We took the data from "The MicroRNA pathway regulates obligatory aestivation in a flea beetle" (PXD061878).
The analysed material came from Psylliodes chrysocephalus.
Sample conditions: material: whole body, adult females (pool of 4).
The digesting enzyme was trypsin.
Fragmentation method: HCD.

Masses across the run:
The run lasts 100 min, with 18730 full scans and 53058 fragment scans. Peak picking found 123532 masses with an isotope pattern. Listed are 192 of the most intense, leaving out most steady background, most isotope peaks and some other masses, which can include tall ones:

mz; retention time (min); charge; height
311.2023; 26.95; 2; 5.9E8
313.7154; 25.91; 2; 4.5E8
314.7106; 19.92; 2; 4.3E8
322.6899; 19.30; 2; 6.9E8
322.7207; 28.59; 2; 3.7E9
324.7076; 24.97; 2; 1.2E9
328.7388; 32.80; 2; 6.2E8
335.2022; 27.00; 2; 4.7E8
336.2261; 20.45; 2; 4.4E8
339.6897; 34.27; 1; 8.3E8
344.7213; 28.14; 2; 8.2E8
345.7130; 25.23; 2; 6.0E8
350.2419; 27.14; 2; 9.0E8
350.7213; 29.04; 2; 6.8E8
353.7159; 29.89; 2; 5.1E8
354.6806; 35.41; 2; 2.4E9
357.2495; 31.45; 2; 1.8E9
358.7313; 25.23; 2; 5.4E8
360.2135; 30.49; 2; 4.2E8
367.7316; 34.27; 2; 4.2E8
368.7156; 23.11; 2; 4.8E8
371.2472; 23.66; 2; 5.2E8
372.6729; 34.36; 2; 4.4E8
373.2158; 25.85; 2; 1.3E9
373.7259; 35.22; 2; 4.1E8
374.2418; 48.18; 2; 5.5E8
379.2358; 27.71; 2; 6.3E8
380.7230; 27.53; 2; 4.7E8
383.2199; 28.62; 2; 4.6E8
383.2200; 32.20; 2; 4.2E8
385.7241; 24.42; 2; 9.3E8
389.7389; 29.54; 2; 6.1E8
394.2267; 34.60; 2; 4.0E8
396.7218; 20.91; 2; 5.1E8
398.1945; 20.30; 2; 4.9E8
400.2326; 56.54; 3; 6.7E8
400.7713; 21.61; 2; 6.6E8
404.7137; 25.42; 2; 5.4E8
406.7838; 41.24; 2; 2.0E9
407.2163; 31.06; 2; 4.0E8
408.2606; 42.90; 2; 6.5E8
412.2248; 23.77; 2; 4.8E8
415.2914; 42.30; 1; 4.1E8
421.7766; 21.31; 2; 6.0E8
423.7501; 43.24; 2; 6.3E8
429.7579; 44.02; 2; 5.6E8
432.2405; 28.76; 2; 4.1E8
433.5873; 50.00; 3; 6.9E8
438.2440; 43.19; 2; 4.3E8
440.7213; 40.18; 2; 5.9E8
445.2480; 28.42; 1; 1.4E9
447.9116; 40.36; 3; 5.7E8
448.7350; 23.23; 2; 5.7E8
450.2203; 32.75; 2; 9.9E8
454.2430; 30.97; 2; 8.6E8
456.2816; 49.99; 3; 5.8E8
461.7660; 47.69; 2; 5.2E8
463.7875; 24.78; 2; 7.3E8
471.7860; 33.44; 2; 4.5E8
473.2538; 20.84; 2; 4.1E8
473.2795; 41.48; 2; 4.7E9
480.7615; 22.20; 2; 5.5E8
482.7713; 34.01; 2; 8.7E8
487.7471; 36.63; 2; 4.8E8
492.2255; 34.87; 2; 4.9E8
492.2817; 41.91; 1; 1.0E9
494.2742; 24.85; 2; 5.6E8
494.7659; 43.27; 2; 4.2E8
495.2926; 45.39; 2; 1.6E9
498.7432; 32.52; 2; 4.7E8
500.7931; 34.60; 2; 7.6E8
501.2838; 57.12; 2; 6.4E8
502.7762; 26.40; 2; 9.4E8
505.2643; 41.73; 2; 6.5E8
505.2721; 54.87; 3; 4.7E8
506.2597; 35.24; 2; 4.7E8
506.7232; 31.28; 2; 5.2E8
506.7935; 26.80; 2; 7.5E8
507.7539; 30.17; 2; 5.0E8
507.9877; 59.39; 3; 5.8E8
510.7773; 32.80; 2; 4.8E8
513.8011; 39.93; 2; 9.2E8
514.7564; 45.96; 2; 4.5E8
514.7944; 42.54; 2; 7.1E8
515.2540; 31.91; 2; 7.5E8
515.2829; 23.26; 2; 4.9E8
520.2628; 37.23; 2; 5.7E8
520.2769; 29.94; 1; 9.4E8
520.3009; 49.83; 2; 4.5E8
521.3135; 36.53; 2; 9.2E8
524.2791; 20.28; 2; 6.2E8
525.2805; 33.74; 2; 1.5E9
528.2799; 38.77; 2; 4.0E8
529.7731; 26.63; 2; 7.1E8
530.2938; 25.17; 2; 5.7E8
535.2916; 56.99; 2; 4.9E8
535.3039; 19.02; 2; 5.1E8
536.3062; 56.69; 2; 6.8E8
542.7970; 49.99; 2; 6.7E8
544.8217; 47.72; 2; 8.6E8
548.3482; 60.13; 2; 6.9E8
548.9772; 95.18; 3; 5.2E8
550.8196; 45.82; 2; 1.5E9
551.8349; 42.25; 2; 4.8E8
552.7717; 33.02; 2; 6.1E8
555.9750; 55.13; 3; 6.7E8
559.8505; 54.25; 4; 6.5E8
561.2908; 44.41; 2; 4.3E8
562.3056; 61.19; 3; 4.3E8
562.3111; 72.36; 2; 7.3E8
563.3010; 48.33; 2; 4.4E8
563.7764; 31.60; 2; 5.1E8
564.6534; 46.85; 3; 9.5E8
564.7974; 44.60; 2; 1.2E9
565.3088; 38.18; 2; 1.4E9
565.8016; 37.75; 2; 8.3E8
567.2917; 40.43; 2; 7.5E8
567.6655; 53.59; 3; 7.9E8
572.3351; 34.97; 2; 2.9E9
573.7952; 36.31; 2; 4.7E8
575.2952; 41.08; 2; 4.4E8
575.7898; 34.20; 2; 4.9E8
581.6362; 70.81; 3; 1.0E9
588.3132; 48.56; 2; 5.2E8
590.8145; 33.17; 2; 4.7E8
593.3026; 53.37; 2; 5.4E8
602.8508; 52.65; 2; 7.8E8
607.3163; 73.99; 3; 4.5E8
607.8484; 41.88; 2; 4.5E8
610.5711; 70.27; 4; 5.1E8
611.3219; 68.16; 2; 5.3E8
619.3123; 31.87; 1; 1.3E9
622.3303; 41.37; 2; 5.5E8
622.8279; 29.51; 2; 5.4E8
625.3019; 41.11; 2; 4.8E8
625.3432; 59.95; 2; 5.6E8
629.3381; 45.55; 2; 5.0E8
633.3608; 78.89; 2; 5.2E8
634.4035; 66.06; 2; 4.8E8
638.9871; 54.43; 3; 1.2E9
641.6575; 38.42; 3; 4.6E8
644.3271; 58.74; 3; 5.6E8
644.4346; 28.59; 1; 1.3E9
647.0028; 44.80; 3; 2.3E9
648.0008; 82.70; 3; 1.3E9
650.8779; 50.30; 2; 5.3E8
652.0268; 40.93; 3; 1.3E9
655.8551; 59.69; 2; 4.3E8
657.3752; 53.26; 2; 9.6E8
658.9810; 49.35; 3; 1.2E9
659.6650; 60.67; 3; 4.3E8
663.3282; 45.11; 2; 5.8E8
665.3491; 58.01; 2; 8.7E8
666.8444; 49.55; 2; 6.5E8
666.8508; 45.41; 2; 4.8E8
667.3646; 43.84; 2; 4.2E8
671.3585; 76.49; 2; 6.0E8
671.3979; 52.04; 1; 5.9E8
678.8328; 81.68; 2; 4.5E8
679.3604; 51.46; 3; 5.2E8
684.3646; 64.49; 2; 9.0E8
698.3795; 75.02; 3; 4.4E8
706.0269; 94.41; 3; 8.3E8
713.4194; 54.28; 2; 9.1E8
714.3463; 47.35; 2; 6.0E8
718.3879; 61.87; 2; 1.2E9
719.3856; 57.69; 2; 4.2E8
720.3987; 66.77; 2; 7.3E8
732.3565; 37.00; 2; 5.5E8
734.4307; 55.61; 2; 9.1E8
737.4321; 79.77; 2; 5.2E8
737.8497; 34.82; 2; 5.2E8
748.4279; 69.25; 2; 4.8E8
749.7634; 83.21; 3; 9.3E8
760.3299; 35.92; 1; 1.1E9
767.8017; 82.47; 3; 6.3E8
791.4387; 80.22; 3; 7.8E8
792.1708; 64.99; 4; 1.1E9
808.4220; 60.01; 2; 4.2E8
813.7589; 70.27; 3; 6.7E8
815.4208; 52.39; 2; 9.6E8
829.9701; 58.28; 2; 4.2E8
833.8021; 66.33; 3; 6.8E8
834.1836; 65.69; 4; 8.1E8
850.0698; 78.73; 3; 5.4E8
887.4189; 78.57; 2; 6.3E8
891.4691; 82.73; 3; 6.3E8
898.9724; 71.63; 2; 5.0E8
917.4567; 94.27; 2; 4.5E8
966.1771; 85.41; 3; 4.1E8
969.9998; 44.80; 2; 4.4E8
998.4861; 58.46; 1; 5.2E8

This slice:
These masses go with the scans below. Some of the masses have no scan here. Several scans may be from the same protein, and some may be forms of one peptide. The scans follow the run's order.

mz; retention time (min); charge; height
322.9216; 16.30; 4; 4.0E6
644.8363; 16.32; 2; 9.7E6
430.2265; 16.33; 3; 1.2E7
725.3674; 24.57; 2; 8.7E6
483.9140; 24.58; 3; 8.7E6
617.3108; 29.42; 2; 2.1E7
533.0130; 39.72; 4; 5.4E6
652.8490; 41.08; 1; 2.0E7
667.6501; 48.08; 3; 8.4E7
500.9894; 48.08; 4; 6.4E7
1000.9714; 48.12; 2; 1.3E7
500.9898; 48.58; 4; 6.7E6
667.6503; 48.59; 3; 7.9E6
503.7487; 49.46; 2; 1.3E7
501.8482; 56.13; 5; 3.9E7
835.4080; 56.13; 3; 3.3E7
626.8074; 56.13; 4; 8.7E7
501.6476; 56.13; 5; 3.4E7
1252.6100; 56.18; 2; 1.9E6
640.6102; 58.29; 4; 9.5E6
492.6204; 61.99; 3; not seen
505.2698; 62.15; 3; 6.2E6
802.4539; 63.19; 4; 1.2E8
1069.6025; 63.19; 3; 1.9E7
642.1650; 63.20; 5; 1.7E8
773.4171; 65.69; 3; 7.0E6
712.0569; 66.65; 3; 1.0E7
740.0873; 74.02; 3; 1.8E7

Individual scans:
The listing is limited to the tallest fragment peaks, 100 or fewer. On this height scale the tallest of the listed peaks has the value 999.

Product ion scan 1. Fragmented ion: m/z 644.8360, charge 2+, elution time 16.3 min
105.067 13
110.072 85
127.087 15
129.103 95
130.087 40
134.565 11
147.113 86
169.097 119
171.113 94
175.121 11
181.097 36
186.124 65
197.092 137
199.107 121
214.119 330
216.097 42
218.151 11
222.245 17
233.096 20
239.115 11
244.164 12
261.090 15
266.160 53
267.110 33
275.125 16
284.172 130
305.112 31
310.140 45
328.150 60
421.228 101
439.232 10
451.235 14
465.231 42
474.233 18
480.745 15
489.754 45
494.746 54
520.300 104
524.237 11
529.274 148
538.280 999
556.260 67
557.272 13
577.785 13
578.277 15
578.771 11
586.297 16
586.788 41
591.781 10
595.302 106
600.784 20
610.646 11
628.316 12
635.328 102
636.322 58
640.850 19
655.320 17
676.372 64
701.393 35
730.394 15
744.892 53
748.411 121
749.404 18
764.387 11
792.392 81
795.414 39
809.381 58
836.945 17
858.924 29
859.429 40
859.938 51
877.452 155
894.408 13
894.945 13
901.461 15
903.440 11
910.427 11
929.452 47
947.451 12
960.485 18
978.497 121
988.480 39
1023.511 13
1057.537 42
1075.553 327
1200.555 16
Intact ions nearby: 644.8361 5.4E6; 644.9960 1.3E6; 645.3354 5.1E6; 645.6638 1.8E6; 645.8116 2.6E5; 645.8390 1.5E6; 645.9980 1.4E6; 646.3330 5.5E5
Match: VNPTELDVHHK
Chance of being right: 0.99
Also possible: none
Fragment ions: 147.113 y1, 284.172 y2, 421.228 y3, 520.300 y4, 635.328 y5, 748.411 y6, 877.452 y7, 439.232 y7 2+, 978.497 y8, 489.754 y8 2+, 1075.553 y9, 538.280 y9 2+, 595.302 y10 2+, 214.119 b2, 129.103 y1-H2O, 130.087 y1-NH3, 266.160 y2-H2O, 730.394 y6-H2O, 960.485 y8-H2O, 480.745 y8-H2O 2+, 1057.537 y9-H2O, 529.274 y9-H2O 2+, 586.297 y10-H2O 2+, 586.788 y10-NH3 2+, 197.092 b2-NH3, 524.237 b5-NH3, 988.480 b9-NH3, 186.124 a2, 636.322 parent-NH3 2+, 171.113 PT-CO internal, 181.097 PT-H2O internal, 199.107 PT internal, 275.125 HH internal, 310.140 PTE-H2O internal, 328.150 PTE internal, 556.260 PTELD internal, 110.072 H immonium

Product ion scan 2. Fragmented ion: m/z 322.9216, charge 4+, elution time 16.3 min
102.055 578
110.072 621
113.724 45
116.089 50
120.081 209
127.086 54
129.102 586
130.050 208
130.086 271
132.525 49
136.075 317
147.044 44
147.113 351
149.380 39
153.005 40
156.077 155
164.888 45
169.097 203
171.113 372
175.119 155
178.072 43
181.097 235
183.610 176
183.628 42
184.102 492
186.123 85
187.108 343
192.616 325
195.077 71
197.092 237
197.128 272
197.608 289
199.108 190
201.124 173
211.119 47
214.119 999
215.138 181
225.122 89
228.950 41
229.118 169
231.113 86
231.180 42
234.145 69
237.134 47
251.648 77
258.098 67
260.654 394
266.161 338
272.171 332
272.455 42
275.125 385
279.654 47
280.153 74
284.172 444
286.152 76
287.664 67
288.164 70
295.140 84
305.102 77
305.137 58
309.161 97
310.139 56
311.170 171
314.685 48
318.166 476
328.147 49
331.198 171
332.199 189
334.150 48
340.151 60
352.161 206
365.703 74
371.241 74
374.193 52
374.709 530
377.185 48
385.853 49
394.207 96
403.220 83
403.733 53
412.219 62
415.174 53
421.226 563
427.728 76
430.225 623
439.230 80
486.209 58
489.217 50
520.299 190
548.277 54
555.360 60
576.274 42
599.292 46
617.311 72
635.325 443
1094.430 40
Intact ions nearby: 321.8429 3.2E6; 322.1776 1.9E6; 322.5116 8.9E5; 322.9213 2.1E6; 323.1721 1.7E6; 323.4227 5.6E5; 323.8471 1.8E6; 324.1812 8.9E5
The same neutral mass as scan 1, at another charge and at about the same time. Shared peaks include scan 1's b2, y1, y2, y3, y4, y5 and y7 2+.
Match: VNPTELDVHHK
Chance of being right: 0.99
Also possible: none
Fragment ions: 147.113 y1, 284.172 y2, 421.226 y3, 211.119 y3 2+, 520.299 y4, 260.654 y4 2+, 635.325 y5, 318.166 y5 2+, 374.709 y6 2+, 439.230 y7 2+, 214.119 b2, 311.170 b3, 412.219 b4, 129.102 y1-H2O, 130.086 y1-NH3, 266.161 y2-H2O, 403.220 y3-H2O, 617.311 y5-H2O, 309.161 y5-H2O 2+, 365.703 y6-H2O 2+, 430.225 y7-H2O 2+, 197.092 b2-NH3, 394.207 b4-H2O, 186.123 a2, 171.113 PT-CO internal, 181.097 PT-H2O internal, 199.108 PT internal, 201.124 LD-CO internal, 229.118 LD internal, 237.134 VH internal, 275.125 HH internal, 310.139 PTE-H2O internal, 328.147 PTE internal, 352.161 DVH internal, 374.193 VHH internal, 489.217 DVHH internal, 102.055 E immonium, 110.072 H immonium
Probable co-eluting peptide: YNHAIVPR (3+, m/z 323.85): 175.119 y1, 272.171 y2, 371.241 y3, 415.174 b3, 486.209 b4, 555.360 y5, 599.292 b5

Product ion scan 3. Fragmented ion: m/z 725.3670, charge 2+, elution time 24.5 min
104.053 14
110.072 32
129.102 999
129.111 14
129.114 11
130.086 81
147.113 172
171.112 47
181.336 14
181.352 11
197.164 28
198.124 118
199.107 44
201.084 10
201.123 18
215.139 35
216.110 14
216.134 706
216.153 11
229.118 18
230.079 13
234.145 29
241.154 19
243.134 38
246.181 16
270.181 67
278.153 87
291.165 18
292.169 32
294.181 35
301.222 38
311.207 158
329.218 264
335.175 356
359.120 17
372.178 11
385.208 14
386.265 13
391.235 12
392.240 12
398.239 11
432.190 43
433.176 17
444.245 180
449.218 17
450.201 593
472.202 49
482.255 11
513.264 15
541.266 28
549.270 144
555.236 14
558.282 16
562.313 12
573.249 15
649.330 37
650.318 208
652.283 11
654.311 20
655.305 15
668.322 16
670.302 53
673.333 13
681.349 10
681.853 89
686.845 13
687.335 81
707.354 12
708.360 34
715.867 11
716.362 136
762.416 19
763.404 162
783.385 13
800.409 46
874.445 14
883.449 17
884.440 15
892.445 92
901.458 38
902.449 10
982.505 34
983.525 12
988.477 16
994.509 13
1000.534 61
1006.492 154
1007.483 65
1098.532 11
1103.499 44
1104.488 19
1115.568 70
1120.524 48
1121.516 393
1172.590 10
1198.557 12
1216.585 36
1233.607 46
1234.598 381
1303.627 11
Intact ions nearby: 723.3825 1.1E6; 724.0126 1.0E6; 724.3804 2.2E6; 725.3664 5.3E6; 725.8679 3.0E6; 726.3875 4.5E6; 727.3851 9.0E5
Match: SKIDNELTVN[+0.9840]GMK
Chance of being right: 0.99
Also possible: none
Fragment ions: 147.113 y1, 278.153 y2, 335.175 y3, 450.201 y4, 549.270 y5, 650.318 y6, 763.404 y7, 892.445 y8, 1006.492 y9, 1121.516 y10, 1234.598 y11, 681.853 y12 2+, 216.134 b2, 329.218 b3, 444.245 b4, 558.282 b5, 687.335 b6, 800.409 b7, 901.458 b8, 1000.534 b9, 1115.568 b10, 1172.590 b11, 1303.627 b12, 129.102 y1-H2O, 130.086 y1-NH3, 432.190 y4-H2O, 433.176 y4-NH3, 874.445 y8-H2O, 988.477 y9-H2O, 1103.499 y10-H2O, 1104.488 y10-NH3, 1216.585 y11-H2O, 673.333 y12-NH3 2+, 198.124 b2-H2O, 199.107 b2-NH3, 311.207 b3-H2O, 541.266 b5-NH3, 670.302 b6-NH3, 783.385 b7-NH3, 883.449 b8-H2O, 884.440 b8-NH3, 982.505 b9-H2O, 1098.532 b10-NH3, 301.222 a3, 716.362 parent-H2O 2+, 201.123 TV internal, 215.139 LT internal, 229.118 ID internal, 230.079 DN internal, 243.134 EL internal, 359.120 DNE internal, 472.202 IDNE internal, 104.053 M immonium

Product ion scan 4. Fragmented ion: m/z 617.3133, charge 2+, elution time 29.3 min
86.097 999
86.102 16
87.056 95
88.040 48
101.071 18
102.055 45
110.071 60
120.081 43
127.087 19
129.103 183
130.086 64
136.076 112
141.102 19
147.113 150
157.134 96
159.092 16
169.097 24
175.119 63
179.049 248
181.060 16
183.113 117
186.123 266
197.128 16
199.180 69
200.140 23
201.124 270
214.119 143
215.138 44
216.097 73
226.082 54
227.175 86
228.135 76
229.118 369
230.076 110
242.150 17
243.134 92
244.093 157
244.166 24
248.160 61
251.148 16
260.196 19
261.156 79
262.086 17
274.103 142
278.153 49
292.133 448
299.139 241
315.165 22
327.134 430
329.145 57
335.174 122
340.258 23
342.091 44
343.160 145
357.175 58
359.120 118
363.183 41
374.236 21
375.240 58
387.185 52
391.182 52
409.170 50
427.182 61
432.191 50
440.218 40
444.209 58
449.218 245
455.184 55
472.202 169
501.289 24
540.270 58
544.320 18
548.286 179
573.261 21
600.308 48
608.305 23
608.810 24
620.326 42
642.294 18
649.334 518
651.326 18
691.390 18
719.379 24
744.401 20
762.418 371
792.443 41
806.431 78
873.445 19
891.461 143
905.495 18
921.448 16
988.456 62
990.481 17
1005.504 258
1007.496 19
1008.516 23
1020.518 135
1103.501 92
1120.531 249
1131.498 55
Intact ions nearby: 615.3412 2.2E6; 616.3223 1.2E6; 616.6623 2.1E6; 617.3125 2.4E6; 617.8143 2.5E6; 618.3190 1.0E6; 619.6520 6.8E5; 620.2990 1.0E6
Against scan 3, the neutral mass is about 216.11 Da lighter. Recurring here: scan 3's y1, y2 and y3.
Match: IDNELTVNGMK
Chance of being right: 0.99
Also possible: none
Fragment ions: 147.113 y1, 278.153 y2, 335.174 y3, 449.218 y4, 548.286 y5, 649.334 y6, 762.418 y7, 891.461 y8, 1005.504 y9, 1120.531 y10, 229.118 b2, 343.160 b3, 472.202 b4, 129.103 y1-H2O, 130.086 y1-NH3, 432.191 y4-NH3, 744.401 y7-H2O, 873.445 y8-H2O, 1103.501 y10-NH3, 201.124 a2, 315.165 a3, 444.209 a4, 608.305 parent-H2O 2+, 186.123 VN-CO internal, 197.128 LT-H2O internal, 214.119 VN internal, 215.138 LT internal, 216.097 NE-CO internal, 226.082 NE-H2O internal, 230.076 DN internal, 243.134 EL internal, 244.093 NE internal, 357.175 NEL internal, 359.120 DNE internal, 86.097 L/I immonium, 87.056 N immonium, 88.040 D immonium, 102.055 E immonium, 608.810 parent-H2O 2+ isotope

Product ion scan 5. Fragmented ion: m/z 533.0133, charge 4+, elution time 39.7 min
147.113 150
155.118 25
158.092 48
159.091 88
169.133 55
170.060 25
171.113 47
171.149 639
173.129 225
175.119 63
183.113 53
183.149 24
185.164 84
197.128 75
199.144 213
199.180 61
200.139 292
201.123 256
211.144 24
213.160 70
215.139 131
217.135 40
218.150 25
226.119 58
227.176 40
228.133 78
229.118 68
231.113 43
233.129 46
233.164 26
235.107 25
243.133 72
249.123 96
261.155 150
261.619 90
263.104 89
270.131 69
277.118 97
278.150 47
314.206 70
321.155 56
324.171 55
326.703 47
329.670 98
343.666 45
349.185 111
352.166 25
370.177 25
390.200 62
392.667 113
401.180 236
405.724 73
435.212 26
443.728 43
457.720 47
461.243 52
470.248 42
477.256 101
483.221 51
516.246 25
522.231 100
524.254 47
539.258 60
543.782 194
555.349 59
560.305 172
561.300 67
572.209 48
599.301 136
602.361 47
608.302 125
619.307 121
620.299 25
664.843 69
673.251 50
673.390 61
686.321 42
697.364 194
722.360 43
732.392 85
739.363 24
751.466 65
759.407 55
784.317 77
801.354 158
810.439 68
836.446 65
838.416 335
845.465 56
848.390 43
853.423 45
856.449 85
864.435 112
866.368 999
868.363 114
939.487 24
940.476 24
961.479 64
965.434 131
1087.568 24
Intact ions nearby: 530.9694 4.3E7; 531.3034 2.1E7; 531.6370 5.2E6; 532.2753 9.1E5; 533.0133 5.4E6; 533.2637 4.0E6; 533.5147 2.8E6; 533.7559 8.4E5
Match: KTHGDFDLEFEIHGLENK
Chance of being right: 0.99
Also possible: none
Fragment ions: 147.113 y1, 261.155 y2, 390.200 y3, 560.305 y5, 697.364 y6, 349.185 y6 2+, 233.129 y6 3+, 810.439 y7, 405.724 y7 2+, 939.487 y8, 470.248 y8 2+, 543.782 y9 2+, 608.302 y10 2+, 664.843 y11 2+, 722.360 y12 2+, 539.258 b5, 270.131 b5 2+, 686.321 b6, 343.666 b6 2+, 801.354 b7, 401.180 b7 2+, 457.720 b8 2+, 461.243 y8-H2O 2+, 599.301 y10-H2O 2+, 522.231 b5-NH3, 261.619 b5-NH3 2+, 784.317 b7-NH3, 392.667 b7-NH3 2+

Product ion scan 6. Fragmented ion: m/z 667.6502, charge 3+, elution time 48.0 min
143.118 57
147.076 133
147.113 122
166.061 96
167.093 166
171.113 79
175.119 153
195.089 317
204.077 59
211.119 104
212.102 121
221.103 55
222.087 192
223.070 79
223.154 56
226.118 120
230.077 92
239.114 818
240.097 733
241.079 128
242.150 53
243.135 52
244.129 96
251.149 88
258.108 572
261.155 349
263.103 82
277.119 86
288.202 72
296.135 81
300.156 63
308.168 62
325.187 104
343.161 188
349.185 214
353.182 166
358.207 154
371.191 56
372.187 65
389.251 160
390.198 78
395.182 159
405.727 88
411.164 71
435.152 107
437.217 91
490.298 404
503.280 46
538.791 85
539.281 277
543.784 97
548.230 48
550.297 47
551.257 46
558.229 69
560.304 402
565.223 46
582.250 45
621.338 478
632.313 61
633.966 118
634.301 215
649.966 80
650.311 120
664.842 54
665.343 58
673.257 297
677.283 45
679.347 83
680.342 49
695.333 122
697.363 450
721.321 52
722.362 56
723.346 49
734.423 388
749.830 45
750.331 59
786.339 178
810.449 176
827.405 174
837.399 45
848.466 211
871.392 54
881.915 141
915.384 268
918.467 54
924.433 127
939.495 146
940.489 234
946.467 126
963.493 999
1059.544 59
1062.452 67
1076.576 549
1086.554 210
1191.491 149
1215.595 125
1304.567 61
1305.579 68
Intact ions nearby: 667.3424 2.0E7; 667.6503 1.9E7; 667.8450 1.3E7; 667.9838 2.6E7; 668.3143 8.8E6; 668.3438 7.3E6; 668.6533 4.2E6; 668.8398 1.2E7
Relative to scan 5, this peptide measures about 128.10 Da lighter. Shared peaks include that scan's y6, y6 2+, y7, y7 2+, y8, y9 2+, y11 2+ and y12 2+. Moved by the same mass: scan 5's b5 to 411.164 (b4 here), b6 to 558.229 (b5 here), b7 to 673.257 (b6 here).
Match: THGDFDLEFEIHGLENK
Chance of being right: 0.99
Also possible: none
Fragment ions: 147.113 y1, 261.155 y2, 390.198 y3, 503.280 y4, 560.304 y5, 697.363 y6, 349.185 y6 2+, 810.449 y7, 405.727 y7 2+, 939.495 y8, 1086.554 y9, 543.784 y9 2+, 1215.595 y10, 664.842 y11 2+, 722.362 y12 2+, 881.915 y15 2+, 633.966 y16 3+, 239.114 b2, 296.135 b3, 411.164 b4, 558.229 b5, 673.257 b6, 786.339 b7, 915.384 b8, 1062.452 b9, 1191.491 b10, 1304.567 b11, 721.321 b12 2+, 749.830 b13 2+, 244.129 y2-NH3, 372.187 y3-H2O, 243.135 y4-H2O 2+, 679.347 y6-H2O, 680.342 y6-NH3, 221.103 b2-H2O, 211.119 a2, 300.156 GLE internal, 435.152 GDFD internal, 437.217 EIHG internal, 634.301 y16 3+ isotope, 665.343 y11 2+ isotope, 750.331 b13 2+ isotope, 1305.579 b11 isotope

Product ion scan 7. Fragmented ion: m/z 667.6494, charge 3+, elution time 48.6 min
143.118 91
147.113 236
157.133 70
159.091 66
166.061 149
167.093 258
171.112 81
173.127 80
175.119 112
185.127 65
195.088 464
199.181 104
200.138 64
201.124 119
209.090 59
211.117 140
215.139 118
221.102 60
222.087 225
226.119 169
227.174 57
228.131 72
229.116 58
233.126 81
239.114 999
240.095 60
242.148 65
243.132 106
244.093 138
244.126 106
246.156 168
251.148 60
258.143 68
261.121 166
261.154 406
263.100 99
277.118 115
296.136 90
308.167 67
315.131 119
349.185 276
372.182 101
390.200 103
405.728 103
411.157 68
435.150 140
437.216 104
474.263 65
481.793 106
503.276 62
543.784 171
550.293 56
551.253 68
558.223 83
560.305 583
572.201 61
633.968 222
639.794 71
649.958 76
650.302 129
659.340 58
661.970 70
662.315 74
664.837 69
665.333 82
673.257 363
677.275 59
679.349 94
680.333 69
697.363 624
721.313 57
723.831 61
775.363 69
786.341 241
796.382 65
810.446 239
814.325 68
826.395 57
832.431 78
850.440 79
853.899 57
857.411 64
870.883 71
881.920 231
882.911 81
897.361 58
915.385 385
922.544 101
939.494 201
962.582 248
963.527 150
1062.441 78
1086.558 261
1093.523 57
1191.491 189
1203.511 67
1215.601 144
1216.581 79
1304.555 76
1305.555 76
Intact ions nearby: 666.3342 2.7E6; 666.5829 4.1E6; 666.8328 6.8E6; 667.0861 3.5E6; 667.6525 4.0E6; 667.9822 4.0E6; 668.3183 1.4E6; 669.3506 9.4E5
The same precursor as scan 6. Recurring here: that scan's y7 2+, y8, y9, y9 2+, y10, y11 2+, y15 2+ and y16 3+.
Match: THGDFDLEFEIHGLENK
Chance of being right: 0.99
Also possible: none
Fragment ions: 147.113 y1, 261.154 y2, 390.200 y3, 503.276 y4, 560.305 y5, 697.363 y6, 349.185 y6 2+, 810.446 y7, 405.728 y7 2+, 939.494 y8, 1086.558 y9, 543.784 y9 2+, 1215.601 y10, 664.837 y11 2+, 881.920 y15 2+, 633.968 y16 3+, 239.114 b2, 296.136 b3, 411.157 b4, 558.223 b5, 673.257 b6, 786.341 b7, 915.385 b8, 1062.441 b9, 1191.491 b10, 721.313 b12 2+, 244.126 y2-NH3, 372.182 y3-H2O, 679.349 y6-H2O, 680.333 y6-NH3, 221.102 b2-H2O, 897.361 b8-H2O, 211.117 a2, 661.970 parent-NH3 3+, 143.118 GL-CO internal, 167.093 HG-CO internal, 171.112 GL internal, 195.088 HG internal, 201.124 DL-CO internal, 215.139 LE-CO internal, 229.116 DL internal, 243.132 LE internal, 244.093 EN internal, 277.118 EF internal, 435.150 GDFD internal, 437.216 EIHG internal, 665.333 y11 2+ isotope

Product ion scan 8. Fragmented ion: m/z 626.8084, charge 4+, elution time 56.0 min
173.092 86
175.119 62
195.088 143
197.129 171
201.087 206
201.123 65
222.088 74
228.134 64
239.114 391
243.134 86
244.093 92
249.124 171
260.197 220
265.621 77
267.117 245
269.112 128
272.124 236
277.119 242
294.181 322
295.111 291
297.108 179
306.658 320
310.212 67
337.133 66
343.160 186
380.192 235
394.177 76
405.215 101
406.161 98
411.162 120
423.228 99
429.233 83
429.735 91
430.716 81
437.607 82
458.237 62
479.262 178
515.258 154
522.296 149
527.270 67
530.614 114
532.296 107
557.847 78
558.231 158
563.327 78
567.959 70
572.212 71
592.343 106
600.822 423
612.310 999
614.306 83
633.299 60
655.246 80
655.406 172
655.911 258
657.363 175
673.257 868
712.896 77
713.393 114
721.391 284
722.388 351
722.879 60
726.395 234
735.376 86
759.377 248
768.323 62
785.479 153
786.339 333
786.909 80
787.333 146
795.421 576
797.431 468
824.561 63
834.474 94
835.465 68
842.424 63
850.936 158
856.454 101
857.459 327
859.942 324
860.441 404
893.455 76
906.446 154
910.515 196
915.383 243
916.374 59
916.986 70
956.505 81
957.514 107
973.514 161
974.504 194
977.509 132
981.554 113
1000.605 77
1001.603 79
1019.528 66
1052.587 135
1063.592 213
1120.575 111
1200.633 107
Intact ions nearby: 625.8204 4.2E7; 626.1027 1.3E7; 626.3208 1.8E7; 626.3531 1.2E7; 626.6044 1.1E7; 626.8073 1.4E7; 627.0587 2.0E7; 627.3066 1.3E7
Compared with scan 6, the neutral mass is about 503.28 Da heavier. Recurring here: scan 6's b2, b4, b5, b6, b7 and b8. Moved by the same mass, divided by the ion's charge: scan 6's y5 to 1063.592 (y9 here), y6 to 1200.633 (y10 here), y6 2+ to 600.822 (y10 2+ here), y7 2+ to 657.363 (y11 2+ here), y9 2+ to 795.421 (y13 2+ here).
Match: THGDFDLEFEIHGLENKVEFK
Chance of being right: 0.99
Also possible: none
Fragment ions: 294.181 y2, 423.228 y3, 522.296 y4, 1063.592 y9, 532.296 y9 2+, 1200.633 y10, 600.822 y10 2+, 657.363 y11 2+, 795.421 y13 2+, 530.614 y13 3+, 859.942 y14 2+, 239.114 b2, 411.162 b4, 558.231 b5, 673.257 b6, 337.133 b6 2+, 786.339 b7, 915.383 b8, 405.215 y3-H2O, 786.909 y13-NH3 2+, 850.936 y14-H2O 2+, 655.246 b6-H2O, 768.323 b7-H2O, 380.192 EIH internal, 406.161 EFE internal, 860.441 y14 2+ isotope
Probable co-eluting peptide: AEAAIAYFLQR (2+, m/z 626.84): 175.119 y1, 201.087 b2, 272.124 b3, 343.160 b4, 563.327 y4, 726.395 y5, 797.431 y6, 910.515 y7, 981.554 y8, 1052.587 y9

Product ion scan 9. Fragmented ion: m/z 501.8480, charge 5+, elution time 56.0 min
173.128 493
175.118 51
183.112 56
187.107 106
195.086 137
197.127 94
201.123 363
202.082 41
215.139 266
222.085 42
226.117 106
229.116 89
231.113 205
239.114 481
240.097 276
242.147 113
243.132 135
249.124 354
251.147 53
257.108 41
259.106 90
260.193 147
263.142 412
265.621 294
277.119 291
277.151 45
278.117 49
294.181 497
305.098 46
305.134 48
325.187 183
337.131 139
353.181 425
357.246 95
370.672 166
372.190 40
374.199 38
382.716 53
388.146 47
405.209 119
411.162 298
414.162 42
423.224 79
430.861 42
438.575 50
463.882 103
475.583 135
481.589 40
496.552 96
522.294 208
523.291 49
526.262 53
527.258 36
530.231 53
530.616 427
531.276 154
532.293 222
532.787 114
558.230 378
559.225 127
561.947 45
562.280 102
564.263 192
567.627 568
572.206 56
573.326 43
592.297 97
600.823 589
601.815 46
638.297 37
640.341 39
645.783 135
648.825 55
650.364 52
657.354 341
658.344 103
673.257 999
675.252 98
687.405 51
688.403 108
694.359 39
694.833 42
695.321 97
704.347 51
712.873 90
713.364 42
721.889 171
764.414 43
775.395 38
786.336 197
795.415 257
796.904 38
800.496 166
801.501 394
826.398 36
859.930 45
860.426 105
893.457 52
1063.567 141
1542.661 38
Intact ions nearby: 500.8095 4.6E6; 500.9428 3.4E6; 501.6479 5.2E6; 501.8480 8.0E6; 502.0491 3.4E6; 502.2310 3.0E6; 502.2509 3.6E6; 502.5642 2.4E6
Match: THGDFDLEFEIHGLENKVEFK selected as M+1
Chance of being right: 0.99
Also possible: none
Fragment ions: 294.181 y2, 423.224 y3, 522.294 y4, 382.716 y6 2+, 893.457 y7, 1063.567 y9, 532.293 y9 2+, 600.823 y10 2+, 657.354 y11 2+, 438.575 y11 3+, 721.889 y12 2+, 481.589 y12 3+, 795.415 y13 2+, 530.616 y13 3+, 859.930 y14 2+, 239.114 b2, 411.162 b4, 558.230 b5, 673.257 b6, 337.131 b6 2+, 786.336 b7, 277.151 y2-NH3, 405.209 y3-H2O, 374.199 y6-NH3 2+, 523.291 y9-H2O 2+, 712.873 y12-H2O 2+, 713.364 y12-NH3 2+, 527.258 FEIH internal, 860.426 y14 2+ isotope

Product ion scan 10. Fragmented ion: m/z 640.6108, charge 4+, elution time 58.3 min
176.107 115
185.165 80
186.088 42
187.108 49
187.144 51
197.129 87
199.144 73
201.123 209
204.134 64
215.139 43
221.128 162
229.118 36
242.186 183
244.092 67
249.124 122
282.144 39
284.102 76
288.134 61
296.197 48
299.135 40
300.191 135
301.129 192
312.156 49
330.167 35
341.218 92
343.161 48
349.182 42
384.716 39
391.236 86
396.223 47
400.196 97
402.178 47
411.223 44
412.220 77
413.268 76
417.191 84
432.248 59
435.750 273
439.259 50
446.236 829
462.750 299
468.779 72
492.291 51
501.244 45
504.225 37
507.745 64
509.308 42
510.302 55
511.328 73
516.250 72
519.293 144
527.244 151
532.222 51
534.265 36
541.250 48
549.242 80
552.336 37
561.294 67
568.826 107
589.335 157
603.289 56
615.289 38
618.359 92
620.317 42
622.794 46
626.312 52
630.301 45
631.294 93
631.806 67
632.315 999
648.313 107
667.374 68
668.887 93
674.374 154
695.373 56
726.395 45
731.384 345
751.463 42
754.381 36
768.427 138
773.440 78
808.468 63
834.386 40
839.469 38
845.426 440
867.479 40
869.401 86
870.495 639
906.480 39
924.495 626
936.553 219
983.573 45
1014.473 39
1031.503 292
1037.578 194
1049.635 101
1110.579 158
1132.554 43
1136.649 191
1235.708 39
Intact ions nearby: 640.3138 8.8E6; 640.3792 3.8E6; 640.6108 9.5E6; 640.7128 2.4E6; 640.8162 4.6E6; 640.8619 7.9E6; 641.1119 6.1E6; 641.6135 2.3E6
Match: IKPSNIDVGADLTVVLPTHPTPFK
Chance of being right: 0.99
Also possible: none
Fragment ions: 391.236 y3, 589.335 y5, 726.395 y6, 924.495 y8, 462.750 y8 2+, 1037.578 y9, 519.293 y9 2+, 1136.649 y10, 568.826 y10 2+, 1235.708 y11, 618.359 y11 2+, 668.887 y12 2+, 242.186 b2, 768.427 b7, 384.716 b7 2+, 1110.579 b11, 906.480 y8-H2O, 244.092 GAD internal, 299.135 PSN internal, 300.191 TVV internal, 312.156 DLT-H2O internal, 330.167 DLT internal, 343.161 NID internal, 412.220 PSNI internal, 527.244 PSNID internal, 534.265 PTHPT internal, 626.312 PSNIDV internal

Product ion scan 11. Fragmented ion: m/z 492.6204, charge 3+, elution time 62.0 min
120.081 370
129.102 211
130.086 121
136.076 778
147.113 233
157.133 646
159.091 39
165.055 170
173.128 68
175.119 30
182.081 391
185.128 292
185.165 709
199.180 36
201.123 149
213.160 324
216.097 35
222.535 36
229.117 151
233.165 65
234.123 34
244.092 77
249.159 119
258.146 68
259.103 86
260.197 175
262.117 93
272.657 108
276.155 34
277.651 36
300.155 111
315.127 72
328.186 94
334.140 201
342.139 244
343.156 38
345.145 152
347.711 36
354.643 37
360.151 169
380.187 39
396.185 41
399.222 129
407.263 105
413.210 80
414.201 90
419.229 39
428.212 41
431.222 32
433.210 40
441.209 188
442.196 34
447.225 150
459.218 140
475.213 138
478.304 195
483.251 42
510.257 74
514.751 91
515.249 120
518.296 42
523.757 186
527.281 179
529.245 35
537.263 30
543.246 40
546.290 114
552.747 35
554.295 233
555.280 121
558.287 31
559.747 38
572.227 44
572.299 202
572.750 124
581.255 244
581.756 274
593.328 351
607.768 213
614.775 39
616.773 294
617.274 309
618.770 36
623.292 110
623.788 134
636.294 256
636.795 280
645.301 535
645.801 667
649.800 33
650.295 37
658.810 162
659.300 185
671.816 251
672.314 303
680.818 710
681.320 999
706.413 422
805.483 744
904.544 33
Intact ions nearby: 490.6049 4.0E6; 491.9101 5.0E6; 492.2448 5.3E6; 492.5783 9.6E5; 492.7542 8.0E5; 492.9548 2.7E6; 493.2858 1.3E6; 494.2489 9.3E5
Match: VISGNTVVIDAFIK
Chance of being right: 0.99
Also possible: none
Fragment ions: 147.113 y1, 260.197 y2, 407.263 y3, 478.304 y4, 593.328 y5, 706.413 y6, 805.483 y7, 904.544 y8, 213.160 b2, 572.299 b6, 129.102 y1-H2O, 130.086 y1-NH3, 554.295 b6-H2O, 555.280 b6-NH3, 185.165 a2, 258.146 ISG internal, 259.103 SGN internal, 300.155 IDA internal, 328.186 VID internal, 334.140 DAF internal, 360.151 SGNT internal, 399.222 VIDA internal, 447.225 IDAF internal, 120.081 F immonium

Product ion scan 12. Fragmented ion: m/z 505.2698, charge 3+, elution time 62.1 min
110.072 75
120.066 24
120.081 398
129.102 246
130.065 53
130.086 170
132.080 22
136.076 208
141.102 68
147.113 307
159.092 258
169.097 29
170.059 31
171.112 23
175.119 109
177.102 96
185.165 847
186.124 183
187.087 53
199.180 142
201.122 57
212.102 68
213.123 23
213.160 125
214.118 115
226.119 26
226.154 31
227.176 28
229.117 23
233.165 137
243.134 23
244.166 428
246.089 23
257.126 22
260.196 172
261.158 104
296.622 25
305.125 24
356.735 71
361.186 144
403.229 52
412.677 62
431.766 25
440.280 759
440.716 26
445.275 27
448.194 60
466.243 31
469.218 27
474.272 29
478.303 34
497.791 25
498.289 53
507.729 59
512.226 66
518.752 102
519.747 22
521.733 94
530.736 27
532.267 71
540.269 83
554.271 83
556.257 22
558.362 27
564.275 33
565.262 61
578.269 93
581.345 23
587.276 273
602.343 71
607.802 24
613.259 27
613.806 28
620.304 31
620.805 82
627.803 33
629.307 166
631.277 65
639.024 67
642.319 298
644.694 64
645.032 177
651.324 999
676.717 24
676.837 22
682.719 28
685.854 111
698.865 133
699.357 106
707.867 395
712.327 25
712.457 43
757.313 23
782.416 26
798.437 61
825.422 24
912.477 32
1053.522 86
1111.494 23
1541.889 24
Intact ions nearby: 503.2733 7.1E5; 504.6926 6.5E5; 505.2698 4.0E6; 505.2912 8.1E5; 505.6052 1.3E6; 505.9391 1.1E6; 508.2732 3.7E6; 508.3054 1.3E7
Relative to scan 11, the neutral mass is about 37.95 Da heavier. Shared peaks include that scan's b2, y1, y2 and y4. Shifted by that mass: scan 11's y5 to 631.277.
Match: VISGNTVVIDAFIK plus a calcium ion in place of two protons (+37.947 Da), site not determined
Chance of being right: 0.90
Also possible: none
Fragment ions: 147.113 y1, 260.196 y2, 478.303 y4, 631.277 y5, 607.802 y11 2+, 651.324 y12 2+, 707.867 y13 2+, 213.160 b2, 129.102 y1-H2O, 130.086 y1-NH3, 825.422 y7-H2O, 642.319 y12-H2O 2+, 698.865 y13-H2O 2+, 699.357 y13-NH3 2+, 185.165 a2, 120.081 F immonium

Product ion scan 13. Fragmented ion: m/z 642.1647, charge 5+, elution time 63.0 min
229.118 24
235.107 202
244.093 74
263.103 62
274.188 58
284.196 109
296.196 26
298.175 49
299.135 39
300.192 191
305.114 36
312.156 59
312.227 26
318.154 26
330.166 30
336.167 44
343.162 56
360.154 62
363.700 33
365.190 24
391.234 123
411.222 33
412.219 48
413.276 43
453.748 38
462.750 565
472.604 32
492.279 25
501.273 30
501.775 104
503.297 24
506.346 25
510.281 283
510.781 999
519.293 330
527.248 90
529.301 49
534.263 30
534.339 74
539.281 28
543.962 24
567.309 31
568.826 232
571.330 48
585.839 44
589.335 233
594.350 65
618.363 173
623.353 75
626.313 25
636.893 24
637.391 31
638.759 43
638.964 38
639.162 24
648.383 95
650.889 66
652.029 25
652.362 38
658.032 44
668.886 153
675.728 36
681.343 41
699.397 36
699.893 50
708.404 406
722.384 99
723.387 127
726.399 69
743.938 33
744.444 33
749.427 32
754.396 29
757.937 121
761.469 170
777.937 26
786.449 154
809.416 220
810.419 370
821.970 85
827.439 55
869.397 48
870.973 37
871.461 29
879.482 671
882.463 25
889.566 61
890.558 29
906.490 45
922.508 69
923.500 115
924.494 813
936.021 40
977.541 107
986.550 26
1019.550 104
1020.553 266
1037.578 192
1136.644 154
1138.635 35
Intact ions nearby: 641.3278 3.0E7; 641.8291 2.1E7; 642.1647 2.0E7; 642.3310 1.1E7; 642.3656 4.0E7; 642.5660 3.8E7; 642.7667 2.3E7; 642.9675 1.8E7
Compared with scan 10, the neutral mass is about 647.37 Da heavier. The peaks in common include scan 10's y8, y8 2+, y9, y9 2+, y10, y10 2+, y11 2+ and y12 2+. Shifted by that mass, divided by the ion's charge: scan 10's b2 to 889.566 (b8 here), b7 2+ to 708.404 (b13 2+ here).
Match: GLILHNIKPSNIDVGADLTVVLPTHPTPFK
Chance of being right: 0.99
Also possible: none
Fragment ions: 391.234 y3, 492.279 y4, 589.335 y5, 726.399 y6, 363.700 y6 2+, 827.439 y7, 924.494 y8, 462.750 y8 2+, 1037.578 y9, 519.293 y9 2+, 1136.644 y10, 568.826 y10 2+, 618.363 y11 2+, 668.886 y12 2+, 284.196 b3, 534.339 b5, 648.383 b6, 761.469 b7, 889.566 b8, 594.350 b11 2+, 650.889 b12 2+, 708.404 b13 2+, 472.604 b13 3+, 757.937 b14 2+, 786.449 b15 2+, 821.970 b16 2+, 879.482 b17 2+, 936.021 b18 2+, 986.550 b19 2+, 658.032 b19 3+, 571.330 y5-H2O, 810.419 y7-NH3, 906.490 y8-H2O, 453.748 y8-H2O 2+, 1020.553 y9-NH3, 510.281 y9-H2O 2+, 510.781 y9-NH3 2+, 744.444 b7-NH3, 585.839 b11-NH3 2+, 699.397 b13-H2O 2+, 699.893 b13-NH3 2+, 749.427 b14-NH3 2+, 777.937 b15-NH3 2+, 870.973 b17-NH3 2+, 977.541 b19-H2O 2+, 506.346 a5, 638.759 parent-NH3 5+, 229.118 ID internal, 244.093 GAD internal, 299.135 PSN internal, 300.192 TVV internal, 312.156 DLT-H2O internal, 312.227 VVL internal, 318.154 PTH-H2O internal, 330.166 DLT internal, 336.167 PTH internal, 343.162 NID internal, 365.190 LHN internal, 412.219 PSNI internal, 413.276 LTVV internal, 527.248 PSNID internal, 626.313 PSNIDV internal, 638.964 parent-NH3 5+ isotope, 639.162 parent-NH3 5+ 2nd isotope

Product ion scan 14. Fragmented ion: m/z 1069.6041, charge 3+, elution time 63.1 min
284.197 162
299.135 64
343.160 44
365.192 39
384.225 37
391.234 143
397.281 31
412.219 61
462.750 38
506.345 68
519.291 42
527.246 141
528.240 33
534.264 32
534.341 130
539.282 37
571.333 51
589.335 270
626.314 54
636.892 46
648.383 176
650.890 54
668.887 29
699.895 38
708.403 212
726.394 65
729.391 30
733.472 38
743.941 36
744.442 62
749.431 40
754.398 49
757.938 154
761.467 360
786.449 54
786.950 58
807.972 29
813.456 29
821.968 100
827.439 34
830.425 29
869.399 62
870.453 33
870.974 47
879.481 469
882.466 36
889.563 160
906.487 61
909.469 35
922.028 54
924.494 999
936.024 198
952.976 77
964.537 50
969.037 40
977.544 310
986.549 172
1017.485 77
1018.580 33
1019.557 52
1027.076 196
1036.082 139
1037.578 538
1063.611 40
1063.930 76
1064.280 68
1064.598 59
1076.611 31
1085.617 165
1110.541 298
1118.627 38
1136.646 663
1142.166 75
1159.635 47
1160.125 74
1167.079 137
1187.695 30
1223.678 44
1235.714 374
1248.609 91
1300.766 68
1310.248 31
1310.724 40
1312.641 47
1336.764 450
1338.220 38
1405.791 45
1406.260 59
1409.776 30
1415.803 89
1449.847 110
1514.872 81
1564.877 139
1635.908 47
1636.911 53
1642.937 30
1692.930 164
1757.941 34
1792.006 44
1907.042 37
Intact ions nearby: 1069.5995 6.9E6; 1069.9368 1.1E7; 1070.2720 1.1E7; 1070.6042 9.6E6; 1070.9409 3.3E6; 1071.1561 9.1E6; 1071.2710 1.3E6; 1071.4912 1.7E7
Same neutral mass as scan 13, in a different charge state and at about the same time. The peaks in common include scan 13's y6, y7, y8, y8 2+, y9, y9 2+, y10 and y12 2+.
Match: GLILHNIKPSNIDVGADLTVVLPTHPTPFK
Chance of being right: 0.99
Also possible: none
Fragment ions: 391.234 y3, 589.335 y5, 726.394 y6, 827.439 y7, 924.494 y8, 462.750 y8 2+, 1037.578 y9, 519.291 y9 2+, 1136.646 y10, 1235.714 y11, 1336.764 y12, 668.887 y12 2+, 1449.847 y13, 1564.877 y14, 1635.908 y15, 1692.930 y16, 1792.006 y17, 1907.042 y18, 1223.678 y23 2+, 284.197 b3, 397.281 b4, 534.341 b5, 648.383 b6, 761.467 b7, 889.563 b8, 1187.695 b11, 1300.766 b12, 650.890 b12 2+, 1415.803 b13, 708.403 b13 2+, 1514.872 b14, 757.938 b14 2+, 786.449 b15 2+, 1642.937 b16, 821.968 b16 2+, 1757.941 b17, 879.481 b17 2+, 936.024 b18 2+, 986.549 b19 2+, 1036.082 b20 2+, 1085.617 b21 2+, 1142.166 b22 2+, 906.487 y8-H2O, 1118.627 y10-H2O, 744.442 b7-NH3, 699.895 b13-NH3 2+, 749.431 b14-NH3 2+, 813.456 b16-NH3 2+, 870.974 b17-NH3 2+, 977.544 b19-H2O 2+, 1027.076 b20-H2O 2+, 1076.611 b21-H2O 2+, 506.345 a5, 733.472 a7, 1063.930 parent-NH3 3+, 299.135 PSN internal, 343.160 NID internal, 365.192 LHN internal, 412.219 PSNI internal, 527.246 PSNID internal, 534.264 PTHPT internal, 626.314 PSNIDV internal, 786.950 b15 2+ isotope, 1636.911 y15 isotope

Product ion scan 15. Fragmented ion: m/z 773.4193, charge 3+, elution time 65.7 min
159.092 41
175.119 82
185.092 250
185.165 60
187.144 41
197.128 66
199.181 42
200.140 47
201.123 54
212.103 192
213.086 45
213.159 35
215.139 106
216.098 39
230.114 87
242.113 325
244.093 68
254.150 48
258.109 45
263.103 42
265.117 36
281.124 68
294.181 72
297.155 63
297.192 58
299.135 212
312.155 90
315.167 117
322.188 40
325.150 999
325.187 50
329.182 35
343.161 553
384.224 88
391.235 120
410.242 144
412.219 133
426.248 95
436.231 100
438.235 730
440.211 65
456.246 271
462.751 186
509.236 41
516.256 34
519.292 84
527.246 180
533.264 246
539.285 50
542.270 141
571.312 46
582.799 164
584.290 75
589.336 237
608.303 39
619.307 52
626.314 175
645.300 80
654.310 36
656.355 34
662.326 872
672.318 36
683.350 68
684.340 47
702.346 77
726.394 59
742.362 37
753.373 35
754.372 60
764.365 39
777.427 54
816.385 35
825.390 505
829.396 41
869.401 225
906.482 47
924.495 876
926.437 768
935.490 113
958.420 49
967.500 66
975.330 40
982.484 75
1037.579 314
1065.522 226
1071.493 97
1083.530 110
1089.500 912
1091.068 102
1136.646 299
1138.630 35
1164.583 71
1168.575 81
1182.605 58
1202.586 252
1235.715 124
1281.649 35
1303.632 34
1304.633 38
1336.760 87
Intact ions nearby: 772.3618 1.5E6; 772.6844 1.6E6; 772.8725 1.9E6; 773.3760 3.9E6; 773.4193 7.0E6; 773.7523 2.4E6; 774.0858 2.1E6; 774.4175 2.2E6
Relative to scan 10, this peptide measures about 241.18 Da lighter. Shared peaks include scan 10's y5, y6, y8, y8 2+, y9, y9 2+, y10 and y11. Moved by the same mass: scan 10's b7 to 527.246 (b5 here), b11 to 869.401 (b9 here).
Match: PSNIDVGADLTVVLPTHPTPFK
Chance of being right: 0.99
Also possible: none
Fragment ions: 294.181 y2, 391.235 y3, 589.336 y5, 726.394 y6, 924.495 y8, 462.751 y8 2+, 1037.579 y9, 519.292 y9 2+, 1136.646 y10, 1235.715 y11, 1336.760 y12, 185.092 b2, 299.135 b3, 412.219 b4, 527.246 b5, 626.314 b6, 754.372 b8, 869.401 b9, 982.484 b10, 1083.530 b11, 1182.605 b12, 906.482 y8-H2O, 281.124 b3-H2O, 509.236 b5-H2O, 608.303 b6-H2O, 1065.522 b11-H2O, 1164.583 b12-H2O, 384.224 a4, 244.093 GAD internal, 297.155 SNI-H2O internal, 315.167 SNI internal, 343.161 NID internal

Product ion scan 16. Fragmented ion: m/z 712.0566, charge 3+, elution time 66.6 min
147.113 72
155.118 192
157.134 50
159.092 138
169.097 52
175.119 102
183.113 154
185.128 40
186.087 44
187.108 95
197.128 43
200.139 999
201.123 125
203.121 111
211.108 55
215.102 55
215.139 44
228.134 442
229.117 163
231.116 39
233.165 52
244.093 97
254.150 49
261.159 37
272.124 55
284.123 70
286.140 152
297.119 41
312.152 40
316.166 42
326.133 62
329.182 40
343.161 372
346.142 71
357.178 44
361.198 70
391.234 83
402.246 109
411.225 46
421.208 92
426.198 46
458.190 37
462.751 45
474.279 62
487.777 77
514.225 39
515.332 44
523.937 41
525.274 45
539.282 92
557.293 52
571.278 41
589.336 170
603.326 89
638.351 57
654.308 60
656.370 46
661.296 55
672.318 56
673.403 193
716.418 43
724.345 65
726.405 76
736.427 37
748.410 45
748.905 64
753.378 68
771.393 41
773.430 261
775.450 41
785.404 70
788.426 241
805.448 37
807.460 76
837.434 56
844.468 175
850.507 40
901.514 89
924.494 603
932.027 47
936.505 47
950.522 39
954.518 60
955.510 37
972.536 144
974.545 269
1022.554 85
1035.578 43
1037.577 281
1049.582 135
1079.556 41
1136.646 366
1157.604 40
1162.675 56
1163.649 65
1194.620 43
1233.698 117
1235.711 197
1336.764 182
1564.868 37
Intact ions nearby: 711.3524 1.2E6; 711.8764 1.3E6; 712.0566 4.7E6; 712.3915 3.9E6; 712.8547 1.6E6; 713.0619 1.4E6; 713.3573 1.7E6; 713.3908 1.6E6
Against scan 15, the neutral mass is about 184.09 Da lighter. Shared peaks include that scan's y3, y5, y8, y8 2+, y9, y10, y11 and y12. Moved by the same mass: scan 15's b4 to 228.134 (b2 here), b5 to 343.161 (b3 here).
Match: NIDVGADLTVVLPTHPTPFK
Chance of being right: 0.99
Also possible: none
Fragment ions: 147.113 y1, 391.234 y3, 589.336 y5, 924.494 y8, 462.751 y8 2+, 1037.577 y9, 1136.646 y10, 1235.711 y11, 1336.764 y12, 1564.868 y14, 228.134 b2, 343.161 b3, 716.418 y13-H2O 2+, 211.108 b2-NH3, 326.133 b3-NH3, 200.139 a2, 183.113 TV-H2O internal, 187.108 DV-CO internal, 197.128 LT-H2O internal, 201.123 TV internal, 215.102 DV internal, 215.139 LT internal, 229.117 ID internal, 244.093 GAD internal, 272.124 DVG internal, 357.178 GADL internal

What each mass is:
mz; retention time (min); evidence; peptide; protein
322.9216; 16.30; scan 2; VNPTELDVHHK; Apolipophorin (A0A9P0CET2)
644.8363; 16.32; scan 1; VNPTELDVHHK; Apolipophorin (A0A9P0CET2)
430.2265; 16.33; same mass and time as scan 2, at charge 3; VNPTELDVHHK; Apolipophorin (A0A9P0CET2)
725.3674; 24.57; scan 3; SKIDNELTVN[+0.9840]GMK; Apolipophorin (A0A9P0CET2)
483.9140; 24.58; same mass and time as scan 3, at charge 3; SKIDNELTVN[+0.9840]GMK; Apolipophorin (A0A9P0CET2)
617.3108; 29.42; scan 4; IDNELTVNGMK; Apolipophorin (A0A9P0CET2)
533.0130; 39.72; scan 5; KTHGDFDLEFEIHGLENK; Apolipophorin (A0A9P0CET2)
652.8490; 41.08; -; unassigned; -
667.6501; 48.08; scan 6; THGDFDLEFEIHGLENK; Apolipophorin (A0A9P0CET2)
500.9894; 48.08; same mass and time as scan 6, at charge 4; THGDFDLEFEIHGLENK; Apolipophorin (A0A9P0CET2)
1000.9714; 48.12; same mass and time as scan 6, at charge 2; THGDFDLEFEIHGLENK; Apolipophorin (A0A9P0CET2)
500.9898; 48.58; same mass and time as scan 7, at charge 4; THGDFDLEFEIHGLENK; Apolipophorin (A0A9P0CET2)
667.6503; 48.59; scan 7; THGDFDLEFEIHGLENK; Apolipophorin (A0A9P0CET2)
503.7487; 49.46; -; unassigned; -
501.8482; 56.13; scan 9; THGDFDLEFEIHGLENKVEFK selected as M+1; Apolipophorin (A0A9P0CET2)
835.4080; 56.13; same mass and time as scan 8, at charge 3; THGDFDLEFEIHGLENKVEFK; Apolipophorin (A0A9P0CET2)
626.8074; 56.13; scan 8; THGDFDLEFEIHGLENKVEFK; Apolipophorin (A0A9P0CET2)
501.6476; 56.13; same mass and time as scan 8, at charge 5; THGDFDLEFEIHGLENKVEFK; Apolipophorin (A0A9P0CET2)
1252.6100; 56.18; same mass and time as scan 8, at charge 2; THGDFDLEFEIHGLENKVEFK; Apolipophorin (A0A9P0CET2)
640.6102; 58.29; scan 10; IKPSNIDVGADLTVVLPTHPTPFK; Apolipophorin (A0A9P0CET2)
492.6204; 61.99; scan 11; VISGNTVVIDAFIK; Apolipophorin (A0A9P0CET2)
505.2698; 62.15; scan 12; VISGNTVVIDAFIK + a calcium ion in place of two protons (+37.947 Da) (site open); Apolipophorin (A0A9P0CET2)
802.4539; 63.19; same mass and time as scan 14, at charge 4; GLILHNIKPSNIDVGADLTVVLPTHPTPFK; Apolipophorin (A0A9P0CET2)
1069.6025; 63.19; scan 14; GLILHNIKPSNIDVGADLTVVLPTHPTPFK; Apolipophorin (A0A9P0CET2)
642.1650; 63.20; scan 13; GLILHNIKPSNIDVGADLTVVLPTHPTPFK; Apolipophorin (A0A9P0CET2)
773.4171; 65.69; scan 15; PSNIDVGADLTVVLPTHPTPFK; Apolipophorin (A0A9P0CET2)
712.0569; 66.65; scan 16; NIDVGADLTVVLPTHPTPFK; Apolipophorin (A0A9P0CET2)
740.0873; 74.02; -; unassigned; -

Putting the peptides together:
- Scans 1, 2, 3, 4, 5, 6, 7, 8, 9, 10, 11, 12, 13, 14, 15 and 16: 11 peptides of Apolipophorin (PSYICH_LOCUS3168, A0A9P0CET2). These scans cover residues 1298-1319, 1330-1342, 1347-1376 and 1383-1407 of its 3356 residues.